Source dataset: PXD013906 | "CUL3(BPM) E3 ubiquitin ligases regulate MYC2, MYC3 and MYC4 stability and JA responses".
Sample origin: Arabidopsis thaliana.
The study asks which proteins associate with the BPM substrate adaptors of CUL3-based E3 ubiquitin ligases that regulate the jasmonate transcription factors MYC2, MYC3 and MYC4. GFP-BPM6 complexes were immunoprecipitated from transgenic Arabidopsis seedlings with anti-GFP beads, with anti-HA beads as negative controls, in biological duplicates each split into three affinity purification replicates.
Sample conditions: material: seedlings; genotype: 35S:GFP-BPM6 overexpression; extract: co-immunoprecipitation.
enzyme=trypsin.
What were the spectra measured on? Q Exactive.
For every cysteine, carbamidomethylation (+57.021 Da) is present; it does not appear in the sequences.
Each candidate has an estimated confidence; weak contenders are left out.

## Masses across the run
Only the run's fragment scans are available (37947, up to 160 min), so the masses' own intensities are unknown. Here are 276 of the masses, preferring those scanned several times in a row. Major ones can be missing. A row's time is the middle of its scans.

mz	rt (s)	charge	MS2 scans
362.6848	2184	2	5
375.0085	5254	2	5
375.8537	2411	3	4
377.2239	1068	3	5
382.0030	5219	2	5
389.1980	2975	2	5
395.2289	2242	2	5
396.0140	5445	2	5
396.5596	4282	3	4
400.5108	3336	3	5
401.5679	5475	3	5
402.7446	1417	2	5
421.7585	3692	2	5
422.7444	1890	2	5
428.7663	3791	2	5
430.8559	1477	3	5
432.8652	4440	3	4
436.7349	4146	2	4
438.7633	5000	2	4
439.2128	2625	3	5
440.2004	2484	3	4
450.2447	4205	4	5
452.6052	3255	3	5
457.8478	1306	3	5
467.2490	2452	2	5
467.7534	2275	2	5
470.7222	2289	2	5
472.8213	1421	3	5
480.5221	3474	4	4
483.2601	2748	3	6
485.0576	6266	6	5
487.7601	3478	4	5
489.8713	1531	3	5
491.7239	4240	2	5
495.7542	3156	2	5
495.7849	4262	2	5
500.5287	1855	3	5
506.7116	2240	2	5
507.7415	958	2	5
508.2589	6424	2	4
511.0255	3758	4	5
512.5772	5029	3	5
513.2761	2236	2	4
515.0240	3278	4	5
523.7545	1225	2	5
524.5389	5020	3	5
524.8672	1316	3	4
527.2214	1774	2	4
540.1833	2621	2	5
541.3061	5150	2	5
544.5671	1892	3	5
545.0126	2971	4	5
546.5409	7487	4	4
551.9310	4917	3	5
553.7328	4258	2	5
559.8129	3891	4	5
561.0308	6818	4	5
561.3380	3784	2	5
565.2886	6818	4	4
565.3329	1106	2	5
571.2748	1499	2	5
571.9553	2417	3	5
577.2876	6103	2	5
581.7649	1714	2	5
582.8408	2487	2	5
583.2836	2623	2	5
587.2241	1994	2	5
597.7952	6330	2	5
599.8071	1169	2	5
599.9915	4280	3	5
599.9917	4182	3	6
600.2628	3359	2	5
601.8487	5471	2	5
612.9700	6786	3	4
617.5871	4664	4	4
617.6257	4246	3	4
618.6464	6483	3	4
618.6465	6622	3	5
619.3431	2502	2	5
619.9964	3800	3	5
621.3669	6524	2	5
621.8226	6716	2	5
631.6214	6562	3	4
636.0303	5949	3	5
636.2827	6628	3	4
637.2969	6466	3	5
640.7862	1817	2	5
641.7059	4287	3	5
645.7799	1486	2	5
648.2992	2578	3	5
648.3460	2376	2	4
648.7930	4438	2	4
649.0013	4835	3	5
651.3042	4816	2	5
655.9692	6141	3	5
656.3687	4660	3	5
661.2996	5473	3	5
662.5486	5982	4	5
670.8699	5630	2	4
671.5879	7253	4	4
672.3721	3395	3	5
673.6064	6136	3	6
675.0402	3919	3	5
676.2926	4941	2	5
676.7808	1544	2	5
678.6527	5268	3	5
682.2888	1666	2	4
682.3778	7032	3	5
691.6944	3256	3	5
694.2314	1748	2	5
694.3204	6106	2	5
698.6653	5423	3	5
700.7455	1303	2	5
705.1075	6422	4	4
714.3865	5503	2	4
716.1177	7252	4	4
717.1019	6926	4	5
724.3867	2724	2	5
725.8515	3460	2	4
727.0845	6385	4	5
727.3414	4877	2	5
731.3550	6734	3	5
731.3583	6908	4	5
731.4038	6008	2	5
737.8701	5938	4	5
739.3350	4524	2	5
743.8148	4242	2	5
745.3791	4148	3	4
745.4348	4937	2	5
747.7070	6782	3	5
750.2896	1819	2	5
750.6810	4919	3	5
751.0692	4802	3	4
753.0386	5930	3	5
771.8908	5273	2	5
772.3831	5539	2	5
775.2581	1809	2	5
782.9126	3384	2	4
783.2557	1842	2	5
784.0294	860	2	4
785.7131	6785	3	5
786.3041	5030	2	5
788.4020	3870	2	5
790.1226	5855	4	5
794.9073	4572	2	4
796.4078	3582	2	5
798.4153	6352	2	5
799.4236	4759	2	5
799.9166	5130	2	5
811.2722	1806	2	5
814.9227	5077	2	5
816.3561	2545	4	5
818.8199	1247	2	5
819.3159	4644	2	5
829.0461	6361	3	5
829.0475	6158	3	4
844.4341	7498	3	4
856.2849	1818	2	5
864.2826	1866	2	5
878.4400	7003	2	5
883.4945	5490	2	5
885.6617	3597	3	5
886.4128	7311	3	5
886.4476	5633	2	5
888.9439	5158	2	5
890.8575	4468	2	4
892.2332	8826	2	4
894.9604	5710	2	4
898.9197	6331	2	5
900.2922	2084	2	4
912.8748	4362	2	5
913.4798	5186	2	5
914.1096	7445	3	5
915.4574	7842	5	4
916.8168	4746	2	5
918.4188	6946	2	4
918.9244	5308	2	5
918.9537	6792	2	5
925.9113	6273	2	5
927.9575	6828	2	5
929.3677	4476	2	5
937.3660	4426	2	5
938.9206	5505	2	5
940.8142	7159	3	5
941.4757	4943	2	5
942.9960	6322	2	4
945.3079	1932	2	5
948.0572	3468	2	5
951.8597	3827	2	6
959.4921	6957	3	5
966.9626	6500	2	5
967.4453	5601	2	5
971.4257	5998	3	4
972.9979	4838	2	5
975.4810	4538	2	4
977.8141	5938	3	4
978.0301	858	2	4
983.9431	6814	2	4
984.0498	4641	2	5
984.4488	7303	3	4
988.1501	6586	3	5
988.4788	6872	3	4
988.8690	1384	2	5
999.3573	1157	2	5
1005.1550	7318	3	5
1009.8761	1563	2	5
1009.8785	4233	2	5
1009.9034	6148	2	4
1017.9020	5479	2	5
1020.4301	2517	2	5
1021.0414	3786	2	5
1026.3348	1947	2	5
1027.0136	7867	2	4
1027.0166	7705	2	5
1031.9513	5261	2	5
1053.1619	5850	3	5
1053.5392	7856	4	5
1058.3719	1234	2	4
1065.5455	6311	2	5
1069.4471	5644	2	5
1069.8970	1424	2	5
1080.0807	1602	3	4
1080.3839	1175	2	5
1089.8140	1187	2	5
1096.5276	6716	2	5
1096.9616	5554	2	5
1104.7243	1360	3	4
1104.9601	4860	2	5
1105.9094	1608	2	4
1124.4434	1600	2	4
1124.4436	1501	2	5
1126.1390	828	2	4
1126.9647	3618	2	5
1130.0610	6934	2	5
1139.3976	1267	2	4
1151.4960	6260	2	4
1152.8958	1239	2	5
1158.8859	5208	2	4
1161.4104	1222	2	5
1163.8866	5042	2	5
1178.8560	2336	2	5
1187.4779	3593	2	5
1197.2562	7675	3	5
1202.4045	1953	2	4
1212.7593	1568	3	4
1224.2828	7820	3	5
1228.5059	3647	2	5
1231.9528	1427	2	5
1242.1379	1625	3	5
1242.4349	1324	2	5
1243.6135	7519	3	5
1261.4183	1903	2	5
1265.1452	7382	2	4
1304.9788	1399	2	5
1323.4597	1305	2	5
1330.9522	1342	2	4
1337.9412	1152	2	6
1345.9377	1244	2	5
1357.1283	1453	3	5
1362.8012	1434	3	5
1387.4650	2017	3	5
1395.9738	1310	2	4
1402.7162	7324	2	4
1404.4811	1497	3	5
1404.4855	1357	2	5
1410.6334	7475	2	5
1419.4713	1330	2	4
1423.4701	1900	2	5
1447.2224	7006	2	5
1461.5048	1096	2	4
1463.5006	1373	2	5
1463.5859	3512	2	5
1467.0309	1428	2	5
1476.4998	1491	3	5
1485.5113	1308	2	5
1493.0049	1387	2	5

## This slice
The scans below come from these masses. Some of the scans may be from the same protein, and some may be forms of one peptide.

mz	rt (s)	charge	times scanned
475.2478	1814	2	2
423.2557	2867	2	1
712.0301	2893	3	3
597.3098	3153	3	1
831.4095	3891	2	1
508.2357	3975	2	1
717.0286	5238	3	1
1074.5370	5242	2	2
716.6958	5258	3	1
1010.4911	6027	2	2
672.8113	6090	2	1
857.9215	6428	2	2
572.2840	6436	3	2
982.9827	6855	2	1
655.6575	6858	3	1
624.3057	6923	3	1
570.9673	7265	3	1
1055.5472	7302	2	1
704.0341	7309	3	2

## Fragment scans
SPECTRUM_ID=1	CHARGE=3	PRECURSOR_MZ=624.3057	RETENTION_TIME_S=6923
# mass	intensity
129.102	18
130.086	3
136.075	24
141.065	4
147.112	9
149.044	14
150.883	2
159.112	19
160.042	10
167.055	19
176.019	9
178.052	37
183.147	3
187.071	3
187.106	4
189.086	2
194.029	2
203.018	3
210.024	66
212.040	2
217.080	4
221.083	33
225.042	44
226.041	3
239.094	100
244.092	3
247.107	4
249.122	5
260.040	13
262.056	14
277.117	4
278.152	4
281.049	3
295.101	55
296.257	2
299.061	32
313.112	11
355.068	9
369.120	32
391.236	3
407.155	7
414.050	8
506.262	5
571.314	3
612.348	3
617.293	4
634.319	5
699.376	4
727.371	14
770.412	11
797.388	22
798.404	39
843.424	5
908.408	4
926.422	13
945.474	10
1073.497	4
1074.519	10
Assignments:
m/z 129.102: y1-H2O
m/z 130.086: y1-NH3
m/z 136.075: immonium Y
m/z 147.112: y1
m/z 187.071: b2
m/z 278.152: y2
m/z 391.236: y3
m/z 407.155: internal YQD
m/z 506.262: y4
m/z 617.293: y5-NH3
m/z 634.319: y5
m/z 699.376: a7
m/z 727.371: b7
m/z 770.412: a8
m/z 797.388: y6
m/z 798.404: b8
m/z 908.408: y7-H2O
m/z 926.422: y7
m/z 945.474: b9
m/z 1073.497: y8
m/z 1074.519: b10
Ranked matches:
- ADALREAAFEYQDLMK (confidence 0.99)
From: Protein CHUP1, chloroplastic (CHUP1, Q9LI74)

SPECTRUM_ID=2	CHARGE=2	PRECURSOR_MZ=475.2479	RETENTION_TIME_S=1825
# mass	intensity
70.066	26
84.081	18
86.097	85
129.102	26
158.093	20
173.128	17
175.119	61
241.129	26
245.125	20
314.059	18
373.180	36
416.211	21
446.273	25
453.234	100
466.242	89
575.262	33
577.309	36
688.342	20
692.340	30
Assignments:
m/z 86.097: immonium L/I
m/z 158.093: y1-NH3
m/z 175.119: y1
m/z 241.129: b2-NH3
m/z 245.125: y2-NH3
m/z 373.180: b3
m/z 416.211: y7-NH3++
m/z 446.273: y4
m/z 466.242: p-H2O++
m/z 575.262: b5
m/z 577.309: y5
m/z 688.342: b6
m/z 692.340: y6
Ranked matches:
- TRDMAISR (confidence 0.99)
From: Protein CHUP1, chloroplastic (CHUP1, Q9LI74)

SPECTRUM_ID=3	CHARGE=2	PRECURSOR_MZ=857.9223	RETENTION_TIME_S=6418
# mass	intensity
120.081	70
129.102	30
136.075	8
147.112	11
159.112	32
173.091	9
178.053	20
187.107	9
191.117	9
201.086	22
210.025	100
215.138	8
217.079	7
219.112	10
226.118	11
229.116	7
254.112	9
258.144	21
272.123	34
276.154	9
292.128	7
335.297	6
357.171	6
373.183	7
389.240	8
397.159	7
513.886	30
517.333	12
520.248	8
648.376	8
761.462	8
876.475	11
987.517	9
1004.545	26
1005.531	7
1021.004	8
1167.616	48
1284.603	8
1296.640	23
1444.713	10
Assignments:
m/z 120.081: immonium F
m/z 129.102: y1-H2O
m/z 136.075: immonium Y
m/z 147.112: y1
m/z 173.091: a2
m/z 191.117: internal AF-CO
m/z 201.086: b2
m/z 219.112: internal AF
m/z 229.116: internal DL
m/z 254.112: b3-H2O
m/z 258.144: y2-H2O
m/z 272.123: b3
m/z 276.154: y2
m/z 292.128: internal YQ
m/z 389.240: y3
m/z 517.333: y4
m/z 648.376: y5
m/z 761.462: y6
m/z 876.475: y7
m/z 987.517: y8-NH3
m/z 1004.545: y8
m/z 1167.616: y9
m/z 1296.640: y10
Ranked matches:
- EAAFEYQDLMKLEK (confidence 0.99)
From: Protein CHUP1, chloroplastic (CHUP1, Q9LI74)

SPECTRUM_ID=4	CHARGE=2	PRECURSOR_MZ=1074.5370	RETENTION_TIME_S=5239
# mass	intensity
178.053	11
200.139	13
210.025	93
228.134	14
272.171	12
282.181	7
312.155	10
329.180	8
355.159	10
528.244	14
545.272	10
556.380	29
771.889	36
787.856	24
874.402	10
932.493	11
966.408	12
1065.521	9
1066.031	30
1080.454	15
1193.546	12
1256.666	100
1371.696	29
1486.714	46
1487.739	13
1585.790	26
Assignments:
m/z 200.139: a2
m/z 228.134: b2
m/z 282.181: internal PAL
m/z 312.155: b3-NH3
m/z 329.180: b3
m/z 545.272: b5-H2O
m/z 556.380: y5
m/z 874.402: b8-H2O
m/z 932.493: y8
m/z 1065.521: p-H2O++
m/z 1066.031: p-NH3++
m/z 1256.666: y11
m/z 1371.696: y12
m/z 1486.714: y13
m/z 1585.790: y14
Ranked matches:
- QVTSFVDDPNLSCEPALKK (confidence 0.90)
From: Protein CHUP1, chloroplastic (CHUP1, Q9LI74)

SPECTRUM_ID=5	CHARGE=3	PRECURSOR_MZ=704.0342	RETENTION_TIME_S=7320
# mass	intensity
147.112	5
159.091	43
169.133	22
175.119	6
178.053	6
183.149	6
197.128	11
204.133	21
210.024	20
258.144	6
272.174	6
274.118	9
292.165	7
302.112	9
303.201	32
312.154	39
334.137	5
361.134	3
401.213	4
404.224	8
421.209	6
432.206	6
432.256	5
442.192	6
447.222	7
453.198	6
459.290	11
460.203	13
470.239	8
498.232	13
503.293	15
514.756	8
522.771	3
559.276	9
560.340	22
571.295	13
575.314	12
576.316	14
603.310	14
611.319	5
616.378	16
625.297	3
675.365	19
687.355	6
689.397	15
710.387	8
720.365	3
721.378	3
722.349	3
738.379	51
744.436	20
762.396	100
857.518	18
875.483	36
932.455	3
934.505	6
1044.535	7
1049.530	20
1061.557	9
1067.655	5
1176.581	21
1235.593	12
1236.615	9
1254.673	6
Assignments:
m/z 147.112: y1
m/z 159.091: immonium W
m/z 169.133: internal PV-CO
m/z 197.128: internal PV
m/z 204.133: y2
m/z 258.144: internal KE
m/z 274.118: internal DW-CO
m/z 292.165: b2
m/z 302.112: internal DW
m/z 303.201: y3
m/z 312.154: internal PVD
m/z 334.137: internal EFG
m/z 361.134: internal SDTG
m/z 421.209: b3
m/z 447.222: internal EFGI
m/z 459.290: y5
m/z 498.232: internal PVDW
m/z 522.771: y10-NH3++
m/z 560.340: y6
m/z 611.319: internal PVDWL
m/z 625.297: b5
m/z 675.365: y7
m/z 710.387: a6
m/z 720.365: b6-H2O
m/z 738.379: b6
m/z 762.396: y8
m/z 875.483: y9
m/z 934.505: b8
m/z 1044.535: y10-NH3
m/z 1049.530: b9
m/z 1061.557: y10
m/z 1176.581: y11
m/z 1235.593: b10
Ranked matches:
- YKEFGIPVDWLSDTGVVGK (confidence 0.99)
From: Protein CHUP1, chloroplastic (CHUP1, Q9LI74)
Probably co-isolated: IPEVHIPEEPILQLASGLR (3+), giving y1 175.119, y4 432.256, y5 503.293, y6 616.378, b6 689.397, y7 744.436, y8 857.518, y10 1067.655, b11 1254.673

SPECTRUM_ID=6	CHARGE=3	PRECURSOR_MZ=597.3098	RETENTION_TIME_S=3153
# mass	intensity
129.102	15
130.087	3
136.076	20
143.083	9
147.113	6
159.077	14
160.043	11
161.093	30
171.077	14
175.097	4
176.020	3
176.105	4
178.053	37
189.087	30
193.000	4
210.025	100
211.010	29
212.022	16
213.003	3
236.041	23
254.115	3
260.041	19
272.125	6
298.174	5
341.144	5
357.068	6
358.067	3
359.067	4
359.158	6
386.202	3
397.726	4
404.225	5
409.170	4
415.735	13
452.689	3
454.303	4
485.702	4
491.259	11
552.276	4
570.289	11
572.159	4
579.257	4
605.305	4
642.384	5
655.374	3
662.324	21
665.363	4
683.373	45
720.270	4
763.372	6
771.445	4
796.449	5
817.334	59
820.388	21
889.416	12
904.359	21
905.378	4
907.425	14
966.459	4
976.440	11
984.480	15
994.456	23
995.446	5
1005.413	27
Assignments:
m/z 298.174: internal PSL
m/z 386.202: b4
m/z 404.225: y4
m/z 491.259: y5
m/z 552.276: b6-H2O
m/z 570.289: b6
m/z 605.305: y6
m/z 655.374: a7
m/z 662.324: y7
m/z 665.363: b7-H2O
m/z 683.373: b7
m/z 763.372: y8
m/z 796.449: b8
m/z 820.388: y9
m/z 889.416: y10-H2O
m/z 907.425: y10
m/z 976.440: y11-H2O
m/z 994.456: y11
Ranked matches:
- KEGAPSLISSGTGNSSAAR (confidence 0.90)
From: Protein CHUP1, chloroplastic (CHUP1, Q9LI74)

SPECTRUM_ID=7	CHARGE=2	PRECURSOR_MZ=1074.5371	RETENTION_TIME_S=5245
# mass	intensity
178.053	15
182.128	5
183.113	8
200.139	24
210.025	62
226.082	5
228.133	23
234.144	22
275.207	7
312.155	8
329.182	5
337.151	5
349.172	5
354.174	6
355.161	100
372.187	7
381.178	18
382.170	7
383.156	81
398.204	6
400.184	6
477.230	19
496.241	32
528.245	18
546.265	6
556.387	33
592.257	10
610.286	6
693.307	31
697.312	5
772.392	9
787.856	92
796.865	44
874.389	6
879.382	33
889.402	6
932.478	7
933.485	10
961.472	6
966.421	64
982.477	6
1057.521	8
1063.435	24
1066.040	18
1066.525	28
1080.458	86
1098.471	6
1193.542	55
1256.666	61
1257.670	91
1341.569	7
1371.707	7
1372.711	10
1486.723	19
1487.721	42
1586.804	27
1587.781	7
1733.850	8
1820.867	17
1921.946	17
The same precursor as scan 4 and at about the same time. Recurring here: that scan's b2, b3, y5, y8, y11, y12 and y13.
Assignments:
m/z 200.139: a2
m/z 228.133: b2
m/z 275.207: y2
m/z 312.155: b3-NH3
m/z 329.182: b3
m/z 398.204: b4-H2O
m/z 546.265: b5-NH3
m/z 556.387: y5
m/z 874.389: b8-H2O
m/z 932.478: y8
m/z 1066.040: p-NH3++
m/z 1256.666: y11
m/z 1257.670: y11 isotope
m/z 1371.707: y12
m/z 1372.711: y12 isotope
m/z 1486.723: y13
Ranked matches:
- QVTSFVDDPNLSCEPALKK (confidence 0.90)
From: Protein CHUP1, chloroplastic (CHUP1, Q9LI74)

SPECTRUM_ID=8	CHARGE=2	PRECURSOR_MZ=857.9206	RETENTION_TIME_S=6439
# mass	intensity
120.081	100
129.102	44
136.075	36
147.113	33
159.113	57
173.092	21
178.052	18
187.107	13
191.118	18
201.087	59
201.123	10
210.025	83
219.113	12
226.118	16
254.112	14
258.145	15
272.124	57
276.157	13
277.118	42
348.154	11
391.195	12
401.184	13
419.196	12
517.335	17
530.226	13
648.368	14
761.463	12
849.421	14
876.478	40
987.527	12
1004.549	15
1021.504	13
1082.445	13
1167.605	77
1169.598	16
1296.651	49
The same precursor as scan 3 and at about the same time. Recurring here: scan 3's y2, y4, y5, y6, y7, y8, y9 and y10.
Assignments:
m/z 120.081: immonium F
m/z 129.102: y1-H2O
m/z 136.075: immonium Y
m/z 147.113: y1
m/z 173.092: a2
m/z 191.118: internal AF-CO
m/z 201.087: b2
m/z 219.113: internal AF
m/z 254.112: b3-H2O
m/z 258.145: y2-H2O
m/z 272.124: b3
m/z 276.157: y2
m/z 277.118: internal FE
m/z 348.154: internal AFE
m/z 391.195: a4
m/z 401.184: b4-H2O
m/z 419.196: b4
m/z 517.335: y4
m/z 530.226: b5-H2O
m/z 648.368: y5
m/z 761.463: y6
m/z 849.421: p-NH3++
m/z 876.478: y7
m/z 987.527: y8-NH3
m/z 1004.549: y8
m/z 1167.605: y9
m/z 1296.651: y10
Ranked matches:
- EAAFEYQDLMKLEK (confidence 0.99)
From: Protein CHUP1, chloroplastic (CHUP1, Q9LI74)

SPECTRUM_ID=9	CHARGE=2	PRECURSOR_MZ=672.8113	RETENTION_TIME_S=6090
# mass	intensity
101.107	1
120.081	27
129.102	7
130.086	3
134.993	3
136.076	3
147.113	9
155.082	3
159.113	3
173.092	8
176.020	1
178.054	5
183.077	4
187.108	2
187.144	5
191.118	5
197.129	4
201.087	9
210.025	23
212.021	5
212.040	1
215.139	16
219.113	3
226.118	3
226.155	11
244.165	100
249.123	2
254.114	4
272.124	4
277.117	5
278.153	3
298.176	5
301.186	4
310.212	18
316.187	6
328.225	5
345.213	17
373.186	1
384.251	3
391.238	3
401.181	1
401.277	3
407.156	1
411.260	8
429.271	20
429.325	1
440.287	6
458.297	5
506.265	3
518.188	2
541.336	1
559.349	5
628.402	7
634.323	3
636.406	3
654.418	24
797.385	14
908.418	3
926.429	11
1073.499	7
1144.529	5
Relative to scan 8, the neutral mass is about 370.22 Da lighter. The peaks in common include that scan's b2, b3 and y1. Shifted by that mass: that scan's y5 to 278.153 (y2 here), y6 to 391.238 (y3 here), y7 to 506.265 (y4 here), y8 to 634.323 (y5 here), y9 to 797.385 (y6 here).
Assignments:
m/z 101.107: immonium K
m/z 120.081: immonium F
m/z 129.102: y1-H2O
m/z 130.086: y1-NH3
m/z 136.076: immonium Y
m/z 147.113: y1
m/z 173.092: a2
m/z 183.077: b2-H2O
m/z 201.087: b2
m/z 254.114: b3-H2O
m/z 272.124: b3
m/z 278.153: y2
m/z 391.238: y3
m/z 401.181: b4-H2O
m/z 407.156: internal YQD
m/z 506.265: y4
m/z 634.323: y5
m/z 797.385: y6
m/z 908.418: y7-H2O
m/z 926.429: y7
m/z 1073.499: y8
m/z 1144.529: y9
Ranked matches:
- EAAFEYQDLMK (confidence 0.99)
From: Protein CHUP1, chloroplastic (CHUP1, Q9LI74)

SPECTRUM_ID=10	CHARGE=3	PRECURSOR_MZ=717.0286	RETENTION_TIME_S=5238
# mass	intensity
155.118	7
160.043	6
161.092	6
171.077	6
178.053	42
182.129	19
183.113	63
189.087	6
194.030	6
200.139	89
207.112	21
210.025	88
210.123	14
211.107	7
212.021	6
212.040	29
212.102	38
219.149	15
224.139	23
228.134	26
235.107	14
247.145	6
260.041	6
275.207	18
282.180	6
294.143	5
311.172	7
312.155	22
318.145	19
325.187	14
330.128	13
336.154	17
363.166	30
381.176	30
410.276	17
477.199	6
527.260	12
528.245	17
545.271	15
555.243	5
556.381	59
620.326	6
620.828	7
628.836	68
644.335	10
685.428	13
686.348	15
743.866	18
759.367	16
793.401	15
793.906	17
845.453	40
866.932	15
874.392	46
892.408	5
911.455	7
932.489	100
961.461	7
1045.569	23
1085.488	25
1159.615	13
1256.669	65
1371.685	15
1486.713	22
Assignments:
m/z 161.092: internal TS-CO
m/z 171.077: internal TS-H2O
m/z 189.087: internal TS
m/z 200.139: a2
m/z 207.112: internal SF-CO
m/z 210.123: b2-H2O
m/z 211.107: b2-NH3
m/z 212.102: internal PN
m/z 219.149: internal FV-CO
m/z 228.134: b2
m/z 235.107: internal SF
m/z 247.145: internal FV
m/z 275.207: y2
m/z 282.180: internal PAL
m/z 311.172: b3-H2O
m/z 312.155: b3-NH3
m/z 318.145: internal TSF-H2O
m/z 325.187: internal PNL
m/z 330.128: internal VDD
m/z 336.154: internal TSF
m/z 410.276: internal PALK
m/z 477.199: internal FVDD
m/z 545.271: b5-H2O
m/z 556.381: y5
m/z 620.326: y11-NH3++
m/z 620.828: y11-NH3++ isotope
m/z 628.836: y11++
m/z 644.335: b6-H2O
m/z 685.428: y6
m/z 686.348: y12++
m/z 743.866: y13++
m/z 759.367: b7-H2O
m/z 793.401: y14++
m/z 793.906: y14++ isotope
m/z 845.453: y7
m/z 866.932: y15++
m/z 874.392: b8-H2O
m/z 892.408: b8
m/z 932.489: y8
m/z 1045.569: y9
m/z 1085.488: b10-H2O
m/z 1159.615: y10
m/z 1256.669: y11
m/z 1371.685: y12
m/z 1486.713: y13
Ranked matches:
- QVTSFVDDPNLSCEPALKK picked at isotope +1 (confidence 0.99)
From: Protein CHUP1, chloroplastic (CHUP1, Q9LI74)

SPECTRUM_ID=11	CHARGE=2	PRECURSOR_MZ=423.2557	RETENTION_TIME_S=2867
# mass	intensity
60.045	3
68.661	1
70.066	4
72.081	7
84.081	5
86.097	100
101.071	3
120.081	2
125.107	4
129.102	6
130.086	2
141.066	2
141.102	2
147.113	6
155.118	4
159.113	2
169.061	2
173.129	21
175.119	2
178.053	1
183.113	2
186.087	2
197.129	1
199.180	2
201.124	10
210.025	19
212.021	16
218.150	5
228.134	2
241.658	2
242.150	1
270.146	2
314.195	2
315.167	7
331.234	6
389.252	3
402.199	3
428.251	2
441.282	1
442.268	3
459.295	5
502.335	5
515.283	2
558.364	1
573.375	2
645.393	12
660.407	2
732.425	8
Assignments:
m/z 60.045: immonium S
m/z 72.081: immonium V
m/z 84.081: immonium K-NH3
m/z 86.097: immonium L/I
m/z 101.071: immonium Q
m/z 129.102: y1-H2O
m/z 130.086: y1-NH3
m/z 147.113: y1
m/z 173.129: a2
m/z 183.113: b2-H2O
m/z 201.124: b2
m/z 218.150: y2
m/z 228.134: internal VQ
m/z 242.150: internal QL
m/z 270.146: b3-H2O
m/z 314.195: y6-H2O++
m/z 315.167: internal SVQ
m/z 331.234: y3
m/z 402.199: internal SSVQ
m/z 428.251: internal SVQL
m/z 441.282: y4-H2O
m/z 442.268: y4-NH3
m/z 459.295: y4
m/z 515.283: b5
m/z 558.364: y5
m/z 645.393: y6
m/z 732.425: y7
Ranked matches:
- LSSVQLAK (confidence 0.90)
From: Protein CHUP1, chloroplastic (CHUP1, Q9LI74)

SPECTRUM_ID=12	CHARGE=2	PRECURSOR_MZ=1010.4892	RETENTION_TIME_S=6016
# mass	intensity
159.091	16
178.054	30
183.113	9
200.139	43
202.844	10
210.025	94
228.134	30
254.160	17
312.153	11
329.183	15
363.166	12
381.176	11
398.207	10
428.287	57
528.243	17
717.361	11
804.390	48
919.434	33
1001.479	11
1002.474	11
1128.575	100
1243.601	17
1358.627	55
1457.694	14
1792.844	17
Relative to scan 4, the neutral mass is about 128.10 Da lighter. Recurring here: that scan's b2 and b3. Shifted by that mass: that scan's y5 to 428.287 (y4 here), y8 to 804.390 (y7 here), y11 to 1128.575 (y10 here), y12 to 1243.601 (y11 here), y13 to 1358.627 (y12 here).
Assignments:
m/z 200.139: a2
m/z 228.134: b2
m/z 312.153: b3-NH3
m/z 329.183: b3
m/z 398.207: b4-H2O
m/z 428.287: y4
m/z 717.361: y6
m/z 804.390: y7
m/z 1001.479: p-H2O++
m/z 1128.575: y10
m/z 1243.601: y11
m/z 1358.627: y12
m/z 1457.694: y13
m/z 1792.844: y16
Ranked matches:
- QVTSFVDDPNLSCEPALK (confidence 0.99)
From: Protein CHUP1, chloroplastic (CHUP1, Q9LI74)

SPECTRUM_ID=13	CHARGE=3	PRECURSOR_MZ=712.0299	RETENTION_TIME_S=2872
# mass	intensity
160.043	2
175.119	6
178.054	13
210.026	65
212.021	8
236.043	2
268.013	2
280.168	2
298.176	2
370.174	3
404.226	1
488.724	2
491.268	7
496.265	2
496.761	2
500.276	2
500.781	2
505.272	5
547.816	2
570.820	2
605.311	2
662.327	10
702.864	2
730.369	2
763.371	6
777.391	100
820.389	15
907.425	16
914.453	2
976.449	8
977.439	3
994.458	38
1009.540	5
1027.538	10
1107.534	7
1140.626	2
Relative to scan 6, the neutral mass is about 344.16 Da heavier. Recurring here: that scan's y4, y6, y7, y8, y9, y10 and y11. Shifted by that mass: that scan's b4 to 730.369 (b7 here), b6 to 914.453 (b9 here), b7 to 1027.538 (b10 here), b8 to 1140.626 (b11 here).
Assignments:
m/z 175.119: y1
m/z 280.168: internal PSL-H2O
m/z 298.176: internal PSL
m/z 404.226: y4
m/z 488.724: y11-H2O++
m/z 505.272: b10-H2O++
m/z 570.820: b11++
m/z 605.311: y6
m/z 662.327: y7
m/z 702.864: y15++
m/z 730.369: b7
m/z 763.371: y8
m/z 820.389: y9
m/z 907.425: y10
m/z 914.453: b9
m/z 976.449: y11-H2O
m/z 977.439: y11-NH3
m/z 994.458: y11
m/z 1009.540: b10-H2O
m/z 1027.538: b10
m/z 1107.534: y12
m/z 1140.626: b11
Ranked matches:
- ESKKEGAPSLISSGTGNSSAAR (confidence 0.99)
From: Protein CHUP1, chloroplastic (CHUP1, Q9LI74)

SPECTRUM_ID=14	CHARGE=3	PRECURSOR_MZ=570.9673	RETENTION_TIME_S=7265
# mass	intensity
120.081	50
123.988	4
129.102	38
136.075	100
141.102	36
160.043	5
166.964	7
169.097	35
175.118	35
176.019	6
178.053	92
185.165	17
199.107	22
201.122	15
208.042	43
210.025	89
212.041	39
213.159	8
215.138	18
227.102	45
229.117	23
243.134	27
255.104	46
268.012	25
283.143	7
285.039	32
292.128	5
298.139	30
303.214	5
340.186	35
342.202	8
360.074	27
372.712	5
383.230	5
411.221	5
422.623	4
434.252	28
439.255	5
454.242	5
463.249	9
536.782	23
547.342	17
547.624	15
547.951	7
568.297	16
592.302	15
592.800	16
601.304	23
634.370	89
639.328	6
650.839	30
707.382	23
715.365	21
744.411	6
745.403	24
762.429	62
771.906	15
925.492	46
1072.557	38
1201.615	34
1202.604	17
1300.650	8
Assignments:
m/z 120.081: immonium F
m/z 136.075: immonium Y
m/z 141.102: a2
m/z 169.097: b2
m/z 175.118: y1
m/z 185.165: internal LV-CO
m/z 199.107: internal PE-CO
m/z 201.122: internal SL
m/z 213.159: internal LV
m/z 215.138: internal EL-CO
m/z 227.102: internal PE
m/z 229.117: internal VE
m/z 243.134: internal EL
m/z 292.128: internal YQ
m/z 298.139: b3
m/z 303.214: y2
m/z 340.186: internal PEL
m/z 342.202: internal ELV
m/z 372.712: y6-H2O++
m/z 383.230: a4
m/z 411.221: b4
m/z 434.252: y3
m/z 439.255: internal PELV
m/z 454.242: y7-H2O++
m/z 463.249: y7++
m/z 536.782: y8++
m/z 547.342: y4
m/z 568.297: internal PELVE
m/z 592.302: y9-H2O++
m/z 592.800: y9-NH3++
m/z 601.304: y9++
m/z 634.370: y5
m/z 639.328: b6
m/z 650.839: y10++
m/z 707.382: y11++
m/z 715.365: internal PELVEF
m/z 744.411: y6-H2O
m/z 745.403: y6-NH3
m/z 762.429: y6
m/z 771.906: y12++
m/z 925.492: y7
m/z 1072.557: y8
m/z 1201.615: y9
Ranked matches:
- APELVEFYQSLMKR (confidence 0.99)
From: Protein CHUP1, chloroplastic (CHUP1, Q9LI74)

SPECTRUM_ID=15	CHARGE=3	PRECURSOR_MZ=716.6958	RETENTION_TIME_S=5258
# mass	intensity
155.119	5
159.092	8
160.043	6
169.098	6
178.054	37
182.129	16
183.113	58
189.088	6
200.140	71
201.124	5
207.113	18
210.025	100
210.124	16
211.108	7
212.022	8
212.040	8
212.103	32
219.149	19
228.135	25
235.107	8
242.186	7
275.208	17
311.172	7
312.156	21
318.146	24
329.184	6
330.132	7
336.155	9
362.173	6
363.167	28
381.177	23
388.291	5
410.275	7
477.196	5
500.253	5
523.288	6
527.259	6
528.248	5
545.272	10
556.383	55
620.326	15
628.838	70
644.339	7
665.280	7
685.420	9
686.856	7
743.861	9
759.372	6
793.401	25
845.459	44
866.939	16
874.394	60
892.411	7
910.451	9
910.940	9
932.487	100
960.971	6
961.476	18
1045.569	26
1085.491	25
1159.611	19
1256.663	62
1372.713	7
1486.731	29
The same neutral mass as scan 7, at another charge and at about the same time. Recurring here: that scan's b2, b3, y2, y5, y8, y11 and y13.
Assignments:
m/z 169.098: internal PA
m/z 183.113: internal VT-H2O
m/z 189.088: internal TS
m/z 200.140: a2
m/z 201.124: internal VT
m/z 207.113: internal SF-CO
m/z 210.124: b2-H2O
m/z 211.108: b2-NH3
m/z 212.103: internal PN
m/z 228.135: b2
m/z 235.107: internal SF
m/z 242.186: internal LK
m/z 275.208: y2
m/z 311.172: b3-H2O
m/z 312.156: b3-NH3
m/z 318.146: internal TSF-H2O
m/z 329.184: b3
m/z 330.132: internal VDD
m/z 336.155: internal TSF
m/z 362.173: internal FVD
m/z 388.291: y3
m/z 410.275: internal PALK
m/z 477.196: internal FVDD
m/z 523.288: y9++
m/z 545.272: b5-H2O
m/z 556.383: y5
m/z 620.326: y11-NH3++
m/z 628.838: y11++
m/z 644.339: b6-H2O
m/z 685.420: y6
m/z 743.861: y13++
m/z 759.372: b7-H2O
m/z 793.401: y14++
m/z 845.459: y7
m/z 866.939: y15++
m/z 874.394: b8-H2O
m/z 892.411: b8
m/z 910.451: y16++
m/z 932.487: y8
m/z 960.971: y17++
m/z 1045.569: y9
m/z 1085.491: b10-H2O
m/z 1159.611: y10
m/z 1256.663: y11
m/z 1486.731: y13
Ranked matches:
- QVTSFVDDPNLSCEPALKK (confidence 0.99)
From: Protein CHUP1, chloroplastic (CHUP1, Q9LI74)

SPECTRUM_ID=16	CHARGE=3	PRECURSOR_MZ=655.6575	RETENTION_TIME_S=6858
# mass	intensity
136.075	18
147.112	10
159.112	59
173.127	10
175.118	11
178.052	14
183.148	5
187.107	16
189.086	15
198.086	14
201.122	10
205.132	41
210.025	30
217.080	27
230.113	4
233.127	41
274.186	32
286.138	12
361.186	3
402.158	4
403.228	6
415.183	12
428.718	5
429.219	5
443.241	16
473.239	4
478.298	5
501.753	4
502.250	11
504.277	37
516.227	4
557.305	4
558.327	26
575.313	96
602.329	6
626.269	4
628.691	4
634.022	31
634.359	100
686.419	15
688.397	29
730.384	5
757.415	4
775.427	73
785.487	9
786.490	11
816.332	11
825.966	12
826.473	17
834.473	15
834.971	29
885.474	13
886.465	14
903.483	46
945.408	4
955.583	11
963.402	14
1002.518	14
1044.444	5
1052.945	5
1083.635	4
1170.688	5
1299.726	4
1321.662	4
Assignments:
m/z 175.118: y1
m/z 274.186: y2
m/z 286.138: b3
m/z 402.158: internal TQGD
m/z 403.228: y3
m/z 415.183: b4
m/z 443.241: y8-H2O++
m/z 504.277: y4
m/z 516.227: b5
m/z 557.305: y5-H2O
m/z 575.313: y5
m/z 626.269: b6-H2O
m/z 688.397: y6
m/z 757.415: y7-H2O
m/z 775.427: y7
m/z 816.332: b8
m/z 885.474: y8-H2O
m/z 886.465: y8-NH3
m/z 903.483: y8
m/z 963.402: b9
m/z 1321.662: y12
Ranked matches:
- ADVETQGDFVQSLATEVR (confidence 0.99)
From: Protein CHUP1, chloroplastic (CHUP1, Q9LI74)

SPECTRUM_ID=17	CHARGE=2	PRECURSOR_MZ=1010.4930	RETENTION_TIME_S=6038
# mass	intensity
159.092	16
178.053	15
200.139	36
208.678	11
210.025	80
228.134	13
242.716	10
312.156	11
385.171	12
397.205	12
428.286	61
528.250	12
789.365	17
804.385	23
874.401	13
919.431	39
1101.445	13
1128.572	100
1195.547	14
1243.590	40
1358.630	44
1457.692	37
The same precursor as scan 12 and at about the same time. The peaks in common include scan 12's b2, y4, y7, y10, y11, y12 and y13.
Assignments:
m/z 200.139: a2
m/z 228.134: b2
m/z 312.156: b3-NH3
m/z 428.286: y4
m/z 804.385: y7
m/z 874.401: b8-H2O
m/z 1128.572: y10
m/z 1243.590: y11
m/z 1358.630: y12
m/z 1457.692: y13
Ranked matches:
- QVTSFVDDPNLSCEPALK (confidence 0.90)
From: Protein CHUP1, chloroplastic (CHUP1, Q9LI74)

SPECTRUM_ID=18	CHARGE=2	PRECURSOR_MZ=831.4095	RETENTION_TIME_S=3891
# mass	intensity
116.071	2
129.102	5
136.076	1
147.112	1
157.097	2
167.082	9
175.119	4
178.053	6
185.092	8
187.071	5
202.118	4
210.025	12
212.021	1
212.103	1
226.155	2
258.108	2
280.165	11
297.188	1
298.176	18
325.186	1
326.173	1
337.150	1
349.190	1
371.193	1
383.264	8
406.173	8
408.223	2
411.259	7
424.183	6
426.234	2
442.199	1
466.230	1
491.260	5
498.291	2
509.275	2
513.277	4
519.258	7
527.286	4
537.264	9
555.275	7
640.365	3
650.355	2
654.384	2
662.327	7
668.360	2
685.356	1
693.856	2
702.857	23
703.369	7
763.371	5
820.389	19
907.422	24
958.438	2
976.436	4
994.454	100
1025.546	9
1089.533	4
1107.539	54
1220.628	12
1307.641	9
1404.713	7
Against scan 6, the neutral mass is about 128.10 Da lighter. The peaks in common include scan 6's y5, y7, y8, y9, y10 and y11. Shifted by that mass: scan 6's b7 to 555.275 (b6 here), b8 to 668.360 (b7 here).
Assignments:
m/z 157.097: internal PS-CO
m/z 167.082: internal PS-H2O
m/z 175.119: y1
m/z 185.092: internal PS
m/z 187.071: b2
m/z 258.108: b3
m/z 280.165: internal PSL-H2O
m/z 298.176: internal PSL
m/z 337.150: b4-H2O
m/z 411.259: internal PSLI
m/z 424.183: b5-H2O
m/z 442.199: b5
m/z 491.260: y5
m/z 498.291: internal PSLIS
m/z 527.286: a6
m/z 537.264: b6-H2O
m/z 555.275: b6
m/z 640.365: a7
m/z 650.355: b7-H2O
m/z 662.327: y7
m/z 668.360: b7
m/z 693.856: y15-H2O++
m/z 702.857: y15++
m/z 763.371: y8
m/z 820.389: y9
m/z 907.422: y10
m/z 976.436: y11-H2O
m/z 994.454: y11
m/z 1089.533: y12-H2O
m/z 1107.539: y12
m/z 1220.628: y13
m/z 1307.641: y14
m/z 1404.713: y15
Ranked matches:
- EGAPSLISSGTGNSSAAR (confidence 0.99)
From: Protein CHUP1, chloroplastic (CHUP1, Q9LI74)

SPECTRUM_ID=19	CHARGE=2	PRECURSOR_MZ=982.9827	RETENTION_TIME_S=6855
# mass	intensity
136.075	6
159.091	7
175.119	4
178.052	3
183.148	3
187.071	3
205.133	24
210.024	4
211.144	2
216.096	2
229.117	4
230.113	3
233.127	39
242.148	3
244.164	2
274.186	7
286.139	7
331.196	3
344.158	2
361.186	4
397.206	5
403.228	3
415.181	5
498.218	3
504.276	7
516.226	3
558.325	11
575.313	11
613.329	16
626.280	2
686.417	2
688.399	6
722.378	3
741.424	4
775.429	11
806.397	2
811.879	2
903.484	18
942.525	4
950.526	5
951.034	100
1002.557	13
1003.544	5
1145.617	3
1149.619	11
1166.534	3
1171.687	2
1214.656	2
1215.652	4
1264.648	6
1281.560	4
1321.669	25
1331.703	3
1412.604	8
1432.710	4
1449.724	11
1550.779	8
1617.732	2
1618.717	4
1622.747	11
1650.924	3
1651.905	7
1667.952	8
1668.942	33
Same neutral mass as scan 16, in a different charge state and at about the same time. Recurring here: that scan's y2, y3, y4, y5, y6, y7, y8 and y12.
Assignments:
m/z 175.119: y1
m/z 187.071: b2
m/z 274.186: y2
m/z 286.139: b3
m/z 403.228: y3
m/z 415.181: b4
m/z 498.218: b5-H2O
m/z 504.276: y4
m/z 516.226: b5
m/z 575.313: y5
m/z 626.280: b6-H2O
m/z 688.399: y6
m/z 775.429: y7
m/z 903.484: y8
m/z 1002.557: y9
m/z 1149.619: y10
m/z 1264.648: y11
m/z 1321.669: y12
m/z 1432.710: y13-NH3
m/z 1449.724: y13
m/z 1550.779: y14
Ranked matches:
- ADVETQGDFVQSLATEVR (confidence 0.99)
From: Protein CHUP1, chloroplastic (CHUP1, Q9LI74)

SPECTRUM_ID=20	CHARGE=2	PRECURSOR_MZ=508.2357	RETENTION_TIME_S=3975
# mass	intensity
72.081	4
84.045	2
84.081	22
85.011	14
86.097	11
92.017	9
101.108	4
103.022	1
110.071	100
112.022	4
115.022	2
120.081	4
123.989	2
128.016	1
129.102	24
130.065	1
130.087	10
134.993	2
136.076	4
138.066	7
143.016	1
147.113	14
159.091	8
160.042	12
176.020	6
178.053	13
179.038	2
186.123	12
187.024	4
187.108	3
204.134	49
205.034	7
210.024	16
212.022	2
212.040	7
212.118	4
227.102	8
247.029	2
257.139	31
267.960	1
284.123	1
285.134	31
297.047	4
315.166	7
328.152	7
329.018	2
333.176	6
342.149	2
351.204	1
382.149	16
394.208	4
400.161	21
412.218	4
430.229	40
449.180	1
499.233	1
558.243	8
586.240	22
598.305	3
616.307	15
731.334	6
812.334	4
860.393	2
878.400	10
Assignments:
m/z 84.045: immonium E-H2O
m/z 84.081: immonium K-NH3
m/z 101.108: immonium K
m/z 110.071: immonium H
m/z 120.081: immonium F
m/z 129.102: y1-H2O
m/z 130.087: y1-NH3
m/z 147.113: y1
m/z 159.091: immonium W
m/z 186.123: y2-H2O
m/z 187.108: y2-NH3
m/z 204.134: y2
m/z 227.102: internal PE
m/z 257.139: a2
m/z 284.123: internal PEG
m/z 285.134: b2
m/z 315.166: y3-H2O
m/z 333.176: y3
m/z 342.149: b5++
m/z 382.149: b3-H2O
m/z 400.161: b3
m/z 412.218: y4-H2O
m/z 430.229: y4
m/z 449.180: internal FDW
m/z 499.233: p-H2O++
m/z 558.243: a4
m/z 586.240: b4
m/z 616.307: y5
m/z 731.334: y6
m/z 812.334: b6
m/z 860.393: y7-H2O
m/z 878.400: y7
Ranked matches:
- HFDWPEGK (confidence 0.99)
From: Protein CHUP1, chloroplastic (CHUP1, Q9LI74)

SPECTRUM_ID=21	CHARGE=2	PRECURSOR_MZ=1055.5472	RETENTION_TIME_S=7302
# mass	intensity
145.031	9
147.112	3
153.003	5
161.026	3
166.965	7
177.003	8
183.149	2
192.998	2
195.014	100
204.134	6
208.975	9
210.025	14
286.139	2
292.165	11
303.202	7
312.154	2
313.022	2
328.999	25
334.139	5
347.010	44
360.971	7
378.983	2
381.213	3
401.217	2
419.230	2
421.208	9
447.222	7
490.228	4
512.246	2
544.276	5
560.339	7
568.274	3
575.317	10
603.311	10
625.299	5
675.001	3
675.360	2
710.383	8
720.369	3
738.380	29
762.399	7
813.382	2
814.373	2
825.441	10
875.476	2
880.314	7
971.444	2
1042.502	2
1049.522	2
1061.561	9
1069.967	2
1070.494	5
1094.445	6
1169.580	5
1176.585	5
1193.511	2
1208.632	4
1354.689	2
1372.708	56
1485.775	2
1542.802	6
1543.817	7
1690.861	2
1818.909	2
The same neutral mass as scan 5, in a different charge state and at about the same time. Recurring here: scan 5's y2, y3, y6, y7, y8, y9, y10 and y11.
Assignments:
m/z 147.112: y1
m/z 204.134: y2
m/z 292.165: b2
m/z 303.202: y3
m/z 312.154: internal PVD
m/z 334.139: internal EFG
m/z 421.208: b3
m/z 447.222: internal EFGI
m/z 560.339: y6
m/z 568.274: b4
m/z 625.299: b5
m/z 675.360: y7
m/z 710.383: a6
m/z 720.369: b6-H2O
m/z 738.380: b6
m/z 762.399: y8
m/z 875.476: y9
m/z 1049.522: b9
m/z 1061.561: y10
m/z 1176.585: y11
m/z 1354.689: y13-H2O
m/z 1372.708: y13
m/z 1485.775: y14
m/z 1542.802: y15
m/z 1543.817: y15 isotope
m/z 1818.909: y17
Ranked matches:
- YKEFGIPVDWLSDTGVVGK (confidence 0.99)
From: Protein CHUP1, chloroplastic (CHUP1, Q9LI74)

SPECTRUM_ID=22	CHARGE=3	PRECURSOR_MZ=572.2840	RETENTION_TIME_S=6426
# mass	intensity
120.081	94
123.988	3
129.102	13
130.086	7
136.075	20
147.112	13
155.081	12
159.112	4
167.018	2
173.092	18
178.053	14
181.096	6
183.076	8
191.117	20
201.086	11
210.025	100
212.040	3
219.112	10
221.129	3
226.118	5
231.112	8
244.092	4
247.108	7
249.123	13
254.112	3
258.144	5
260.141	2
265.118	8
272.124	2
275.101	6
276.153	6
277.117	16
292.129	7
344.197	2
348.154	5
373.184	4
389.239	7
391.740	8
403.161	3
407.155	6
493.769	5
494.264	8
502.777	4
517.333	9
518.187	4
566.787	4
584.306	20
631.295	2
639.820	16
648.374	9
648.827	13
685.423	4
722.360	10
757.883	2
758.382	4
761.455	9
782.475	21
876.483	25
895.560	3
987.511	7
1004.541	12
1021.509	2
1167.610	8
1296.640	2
The same neutral mass as scan 3, in a different charge state and at about the same time. Recurring here: that scan's y3, y4, y5, y6, y7, y8, y9 and y10.
Assignments:
m/z 120.081: immonium F
m/z 129.102: y1-H2O
m/z 130.086: y1-NH3
m/z 136.075: immonium Y
m/z 147.112: y1
m/z 173.092: a2
m/z 183.076: b2-H2O
m/z 191.117: internal AF-CO
m/z 201.086: b2
m/z 219.112: internal AF
m/z 244.092: internal QD
m/z 249.123: internal FE-CO
m/z 254.112: b3-H2O
m/z 258.144: y2-H2O
m/z 260.141: internal MK
m/z 272.124: b3
m/z 276.153: y2
m/z 277.117: internal FE
m/z 292.129: internal YQ
m/z 348.154: internal AFE
m/z 389.239: y3
m/z 407.155: internal YQD
m/z 493.769: y8-H2O++
m/z 494.264: y8-NH3++
m/z 502.777: y8++
m/z 517.333: y4
m/z 584.306: y9++
m/z 639.820: y10-H2O++
m/z 648.374: y5
m/z 648.827: y10++
m/z 722.360: y11++
m/z 757.883: y12++
m/z 761.455: y6
m/z 876.483: y7
m/z 987.511: y8-NH3
m/z 1004.541: y8
m/z 1167.610: y9
m/z 1296.640: y10
Ranked matches:
- EAAFEYQDLMKLEK (confidence 0.99)
From: Protein CHUP1, chloroplastic (CHUP1, Q9LI74)

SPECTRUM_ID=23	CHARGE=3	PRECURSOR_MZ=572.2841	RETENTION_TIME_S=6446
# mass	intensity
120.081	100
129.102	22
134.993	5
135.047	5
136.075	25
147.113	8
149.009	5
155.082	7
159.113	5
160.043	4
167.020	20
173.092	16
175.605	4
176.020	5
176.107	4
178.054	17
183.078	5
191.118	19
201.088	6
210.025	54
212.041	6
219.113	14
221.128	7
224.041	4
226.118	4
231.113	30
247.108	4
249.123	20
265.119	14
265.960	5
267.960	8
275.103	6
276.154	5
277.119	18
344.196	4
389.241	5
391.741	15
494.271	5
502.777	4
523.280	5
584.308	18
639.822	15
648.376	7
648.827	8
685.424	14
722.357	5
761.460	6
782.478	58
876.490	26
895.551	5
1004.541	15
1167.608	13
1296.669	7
The same precursor as scan 22 and at about the same time. Shared peaks include that scan's y6, y7, y8, y8++, y9, y9++, y10++ and y11++.
Assignments:
m/z 120.081: immonium F
m/z 129.102: y1-H2O
m/z 136.075: immonium Y
m/z 147.113: y1
m/z 173.092: a2
m/z 183.078: b2-H2O
m/z 191.118: internal AF-CO
m/z 201.088: b2
m/z 219.113: internal AF
m/z 249.123: internal FE-CO
m/z 276.154: y2
m/z 277.119: internal FE
m/z 389.241: y3
m/z 494.271: y8-NH3++
m/z 502.777: y8++
m/z 584.308: y9++
m/z 639.822: y10-H2O++
m/z 648.376: y5
m/z 648.827: y10++
m/z 722.357: y11++
m/z 761.460: y6
m/z 876.490: y7
m/z 1004.541: y8
m/z 1167.608: y9
m/z 1296.669: y10
Ranked matches:
- EAAFEYQDLMKLEK (confidence 0.99)
From: Protein CHUP1, chloroplastic (CHUP1, Q9LI74)

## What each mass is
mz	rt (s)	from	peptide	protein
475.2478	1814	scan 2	TRDMAISR	CHUP1
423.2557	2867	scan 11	LSSVQLAK	CHUP1
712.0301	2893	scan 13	ESKKEGAPSLISSGTGNSSAAR	CHUP1
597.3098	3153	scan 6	KEGAPSLISSGTGNSSAAR	CHUP1
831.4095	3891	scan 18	EGAPSLISSGTGNSSAAR	CHUP1
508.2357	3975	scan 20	HFDWPEGK	CHUP1
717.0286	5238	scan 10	QVTSFVDDPNLSCEPALKK picked at isotope +1	CHUP1
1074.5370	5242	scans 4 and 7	QVTSFVDDPNLSCEPALKK	CHUP1
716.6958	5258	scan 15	QVTSFVDDPNLSCEPALKK	CHUP1
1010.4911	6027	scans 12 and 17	QVTSFVDDPNLSCEPALK	CHUP1
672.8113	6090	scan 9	EAAFEYQDLMK	CHUP1
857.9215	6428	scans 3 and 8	EAAFEYQDLMKLEK	CHUP1
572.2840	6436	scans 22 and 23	EAAFEYQDLMKLEK	CHUP1
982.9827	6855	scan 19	ADVETQGDFVQSLATEVR	CHUP1
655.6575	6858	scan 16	ADVETQGDFVQSLATEVR	CHUP1
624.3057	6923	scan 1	ADALREAAFEYQDLMK	CHUP1
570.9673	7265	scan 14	APELVEFYQSLMKR	CHUP1
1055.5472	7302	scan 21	YKEFGIPVDWLSDTGVVGK	CHUP1
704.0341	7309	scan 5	YKEFGIPVDWLSDTGVVGK	CHUP1

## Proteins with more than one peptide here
- Scans 1, 2, 3, 4, 5, 6, 7, 8, 9, 10, 11, 12, 13, 14, 15, 16, 17, 18, 19, 20, 21, 22 and 23: 14 peptides of Protein CHUP1, chloroplastic (CHUP1, Q9LI74). These scans cover residues 721-756, 775-792, 825-870, 888-914 and 917-924 of its 1004 residues.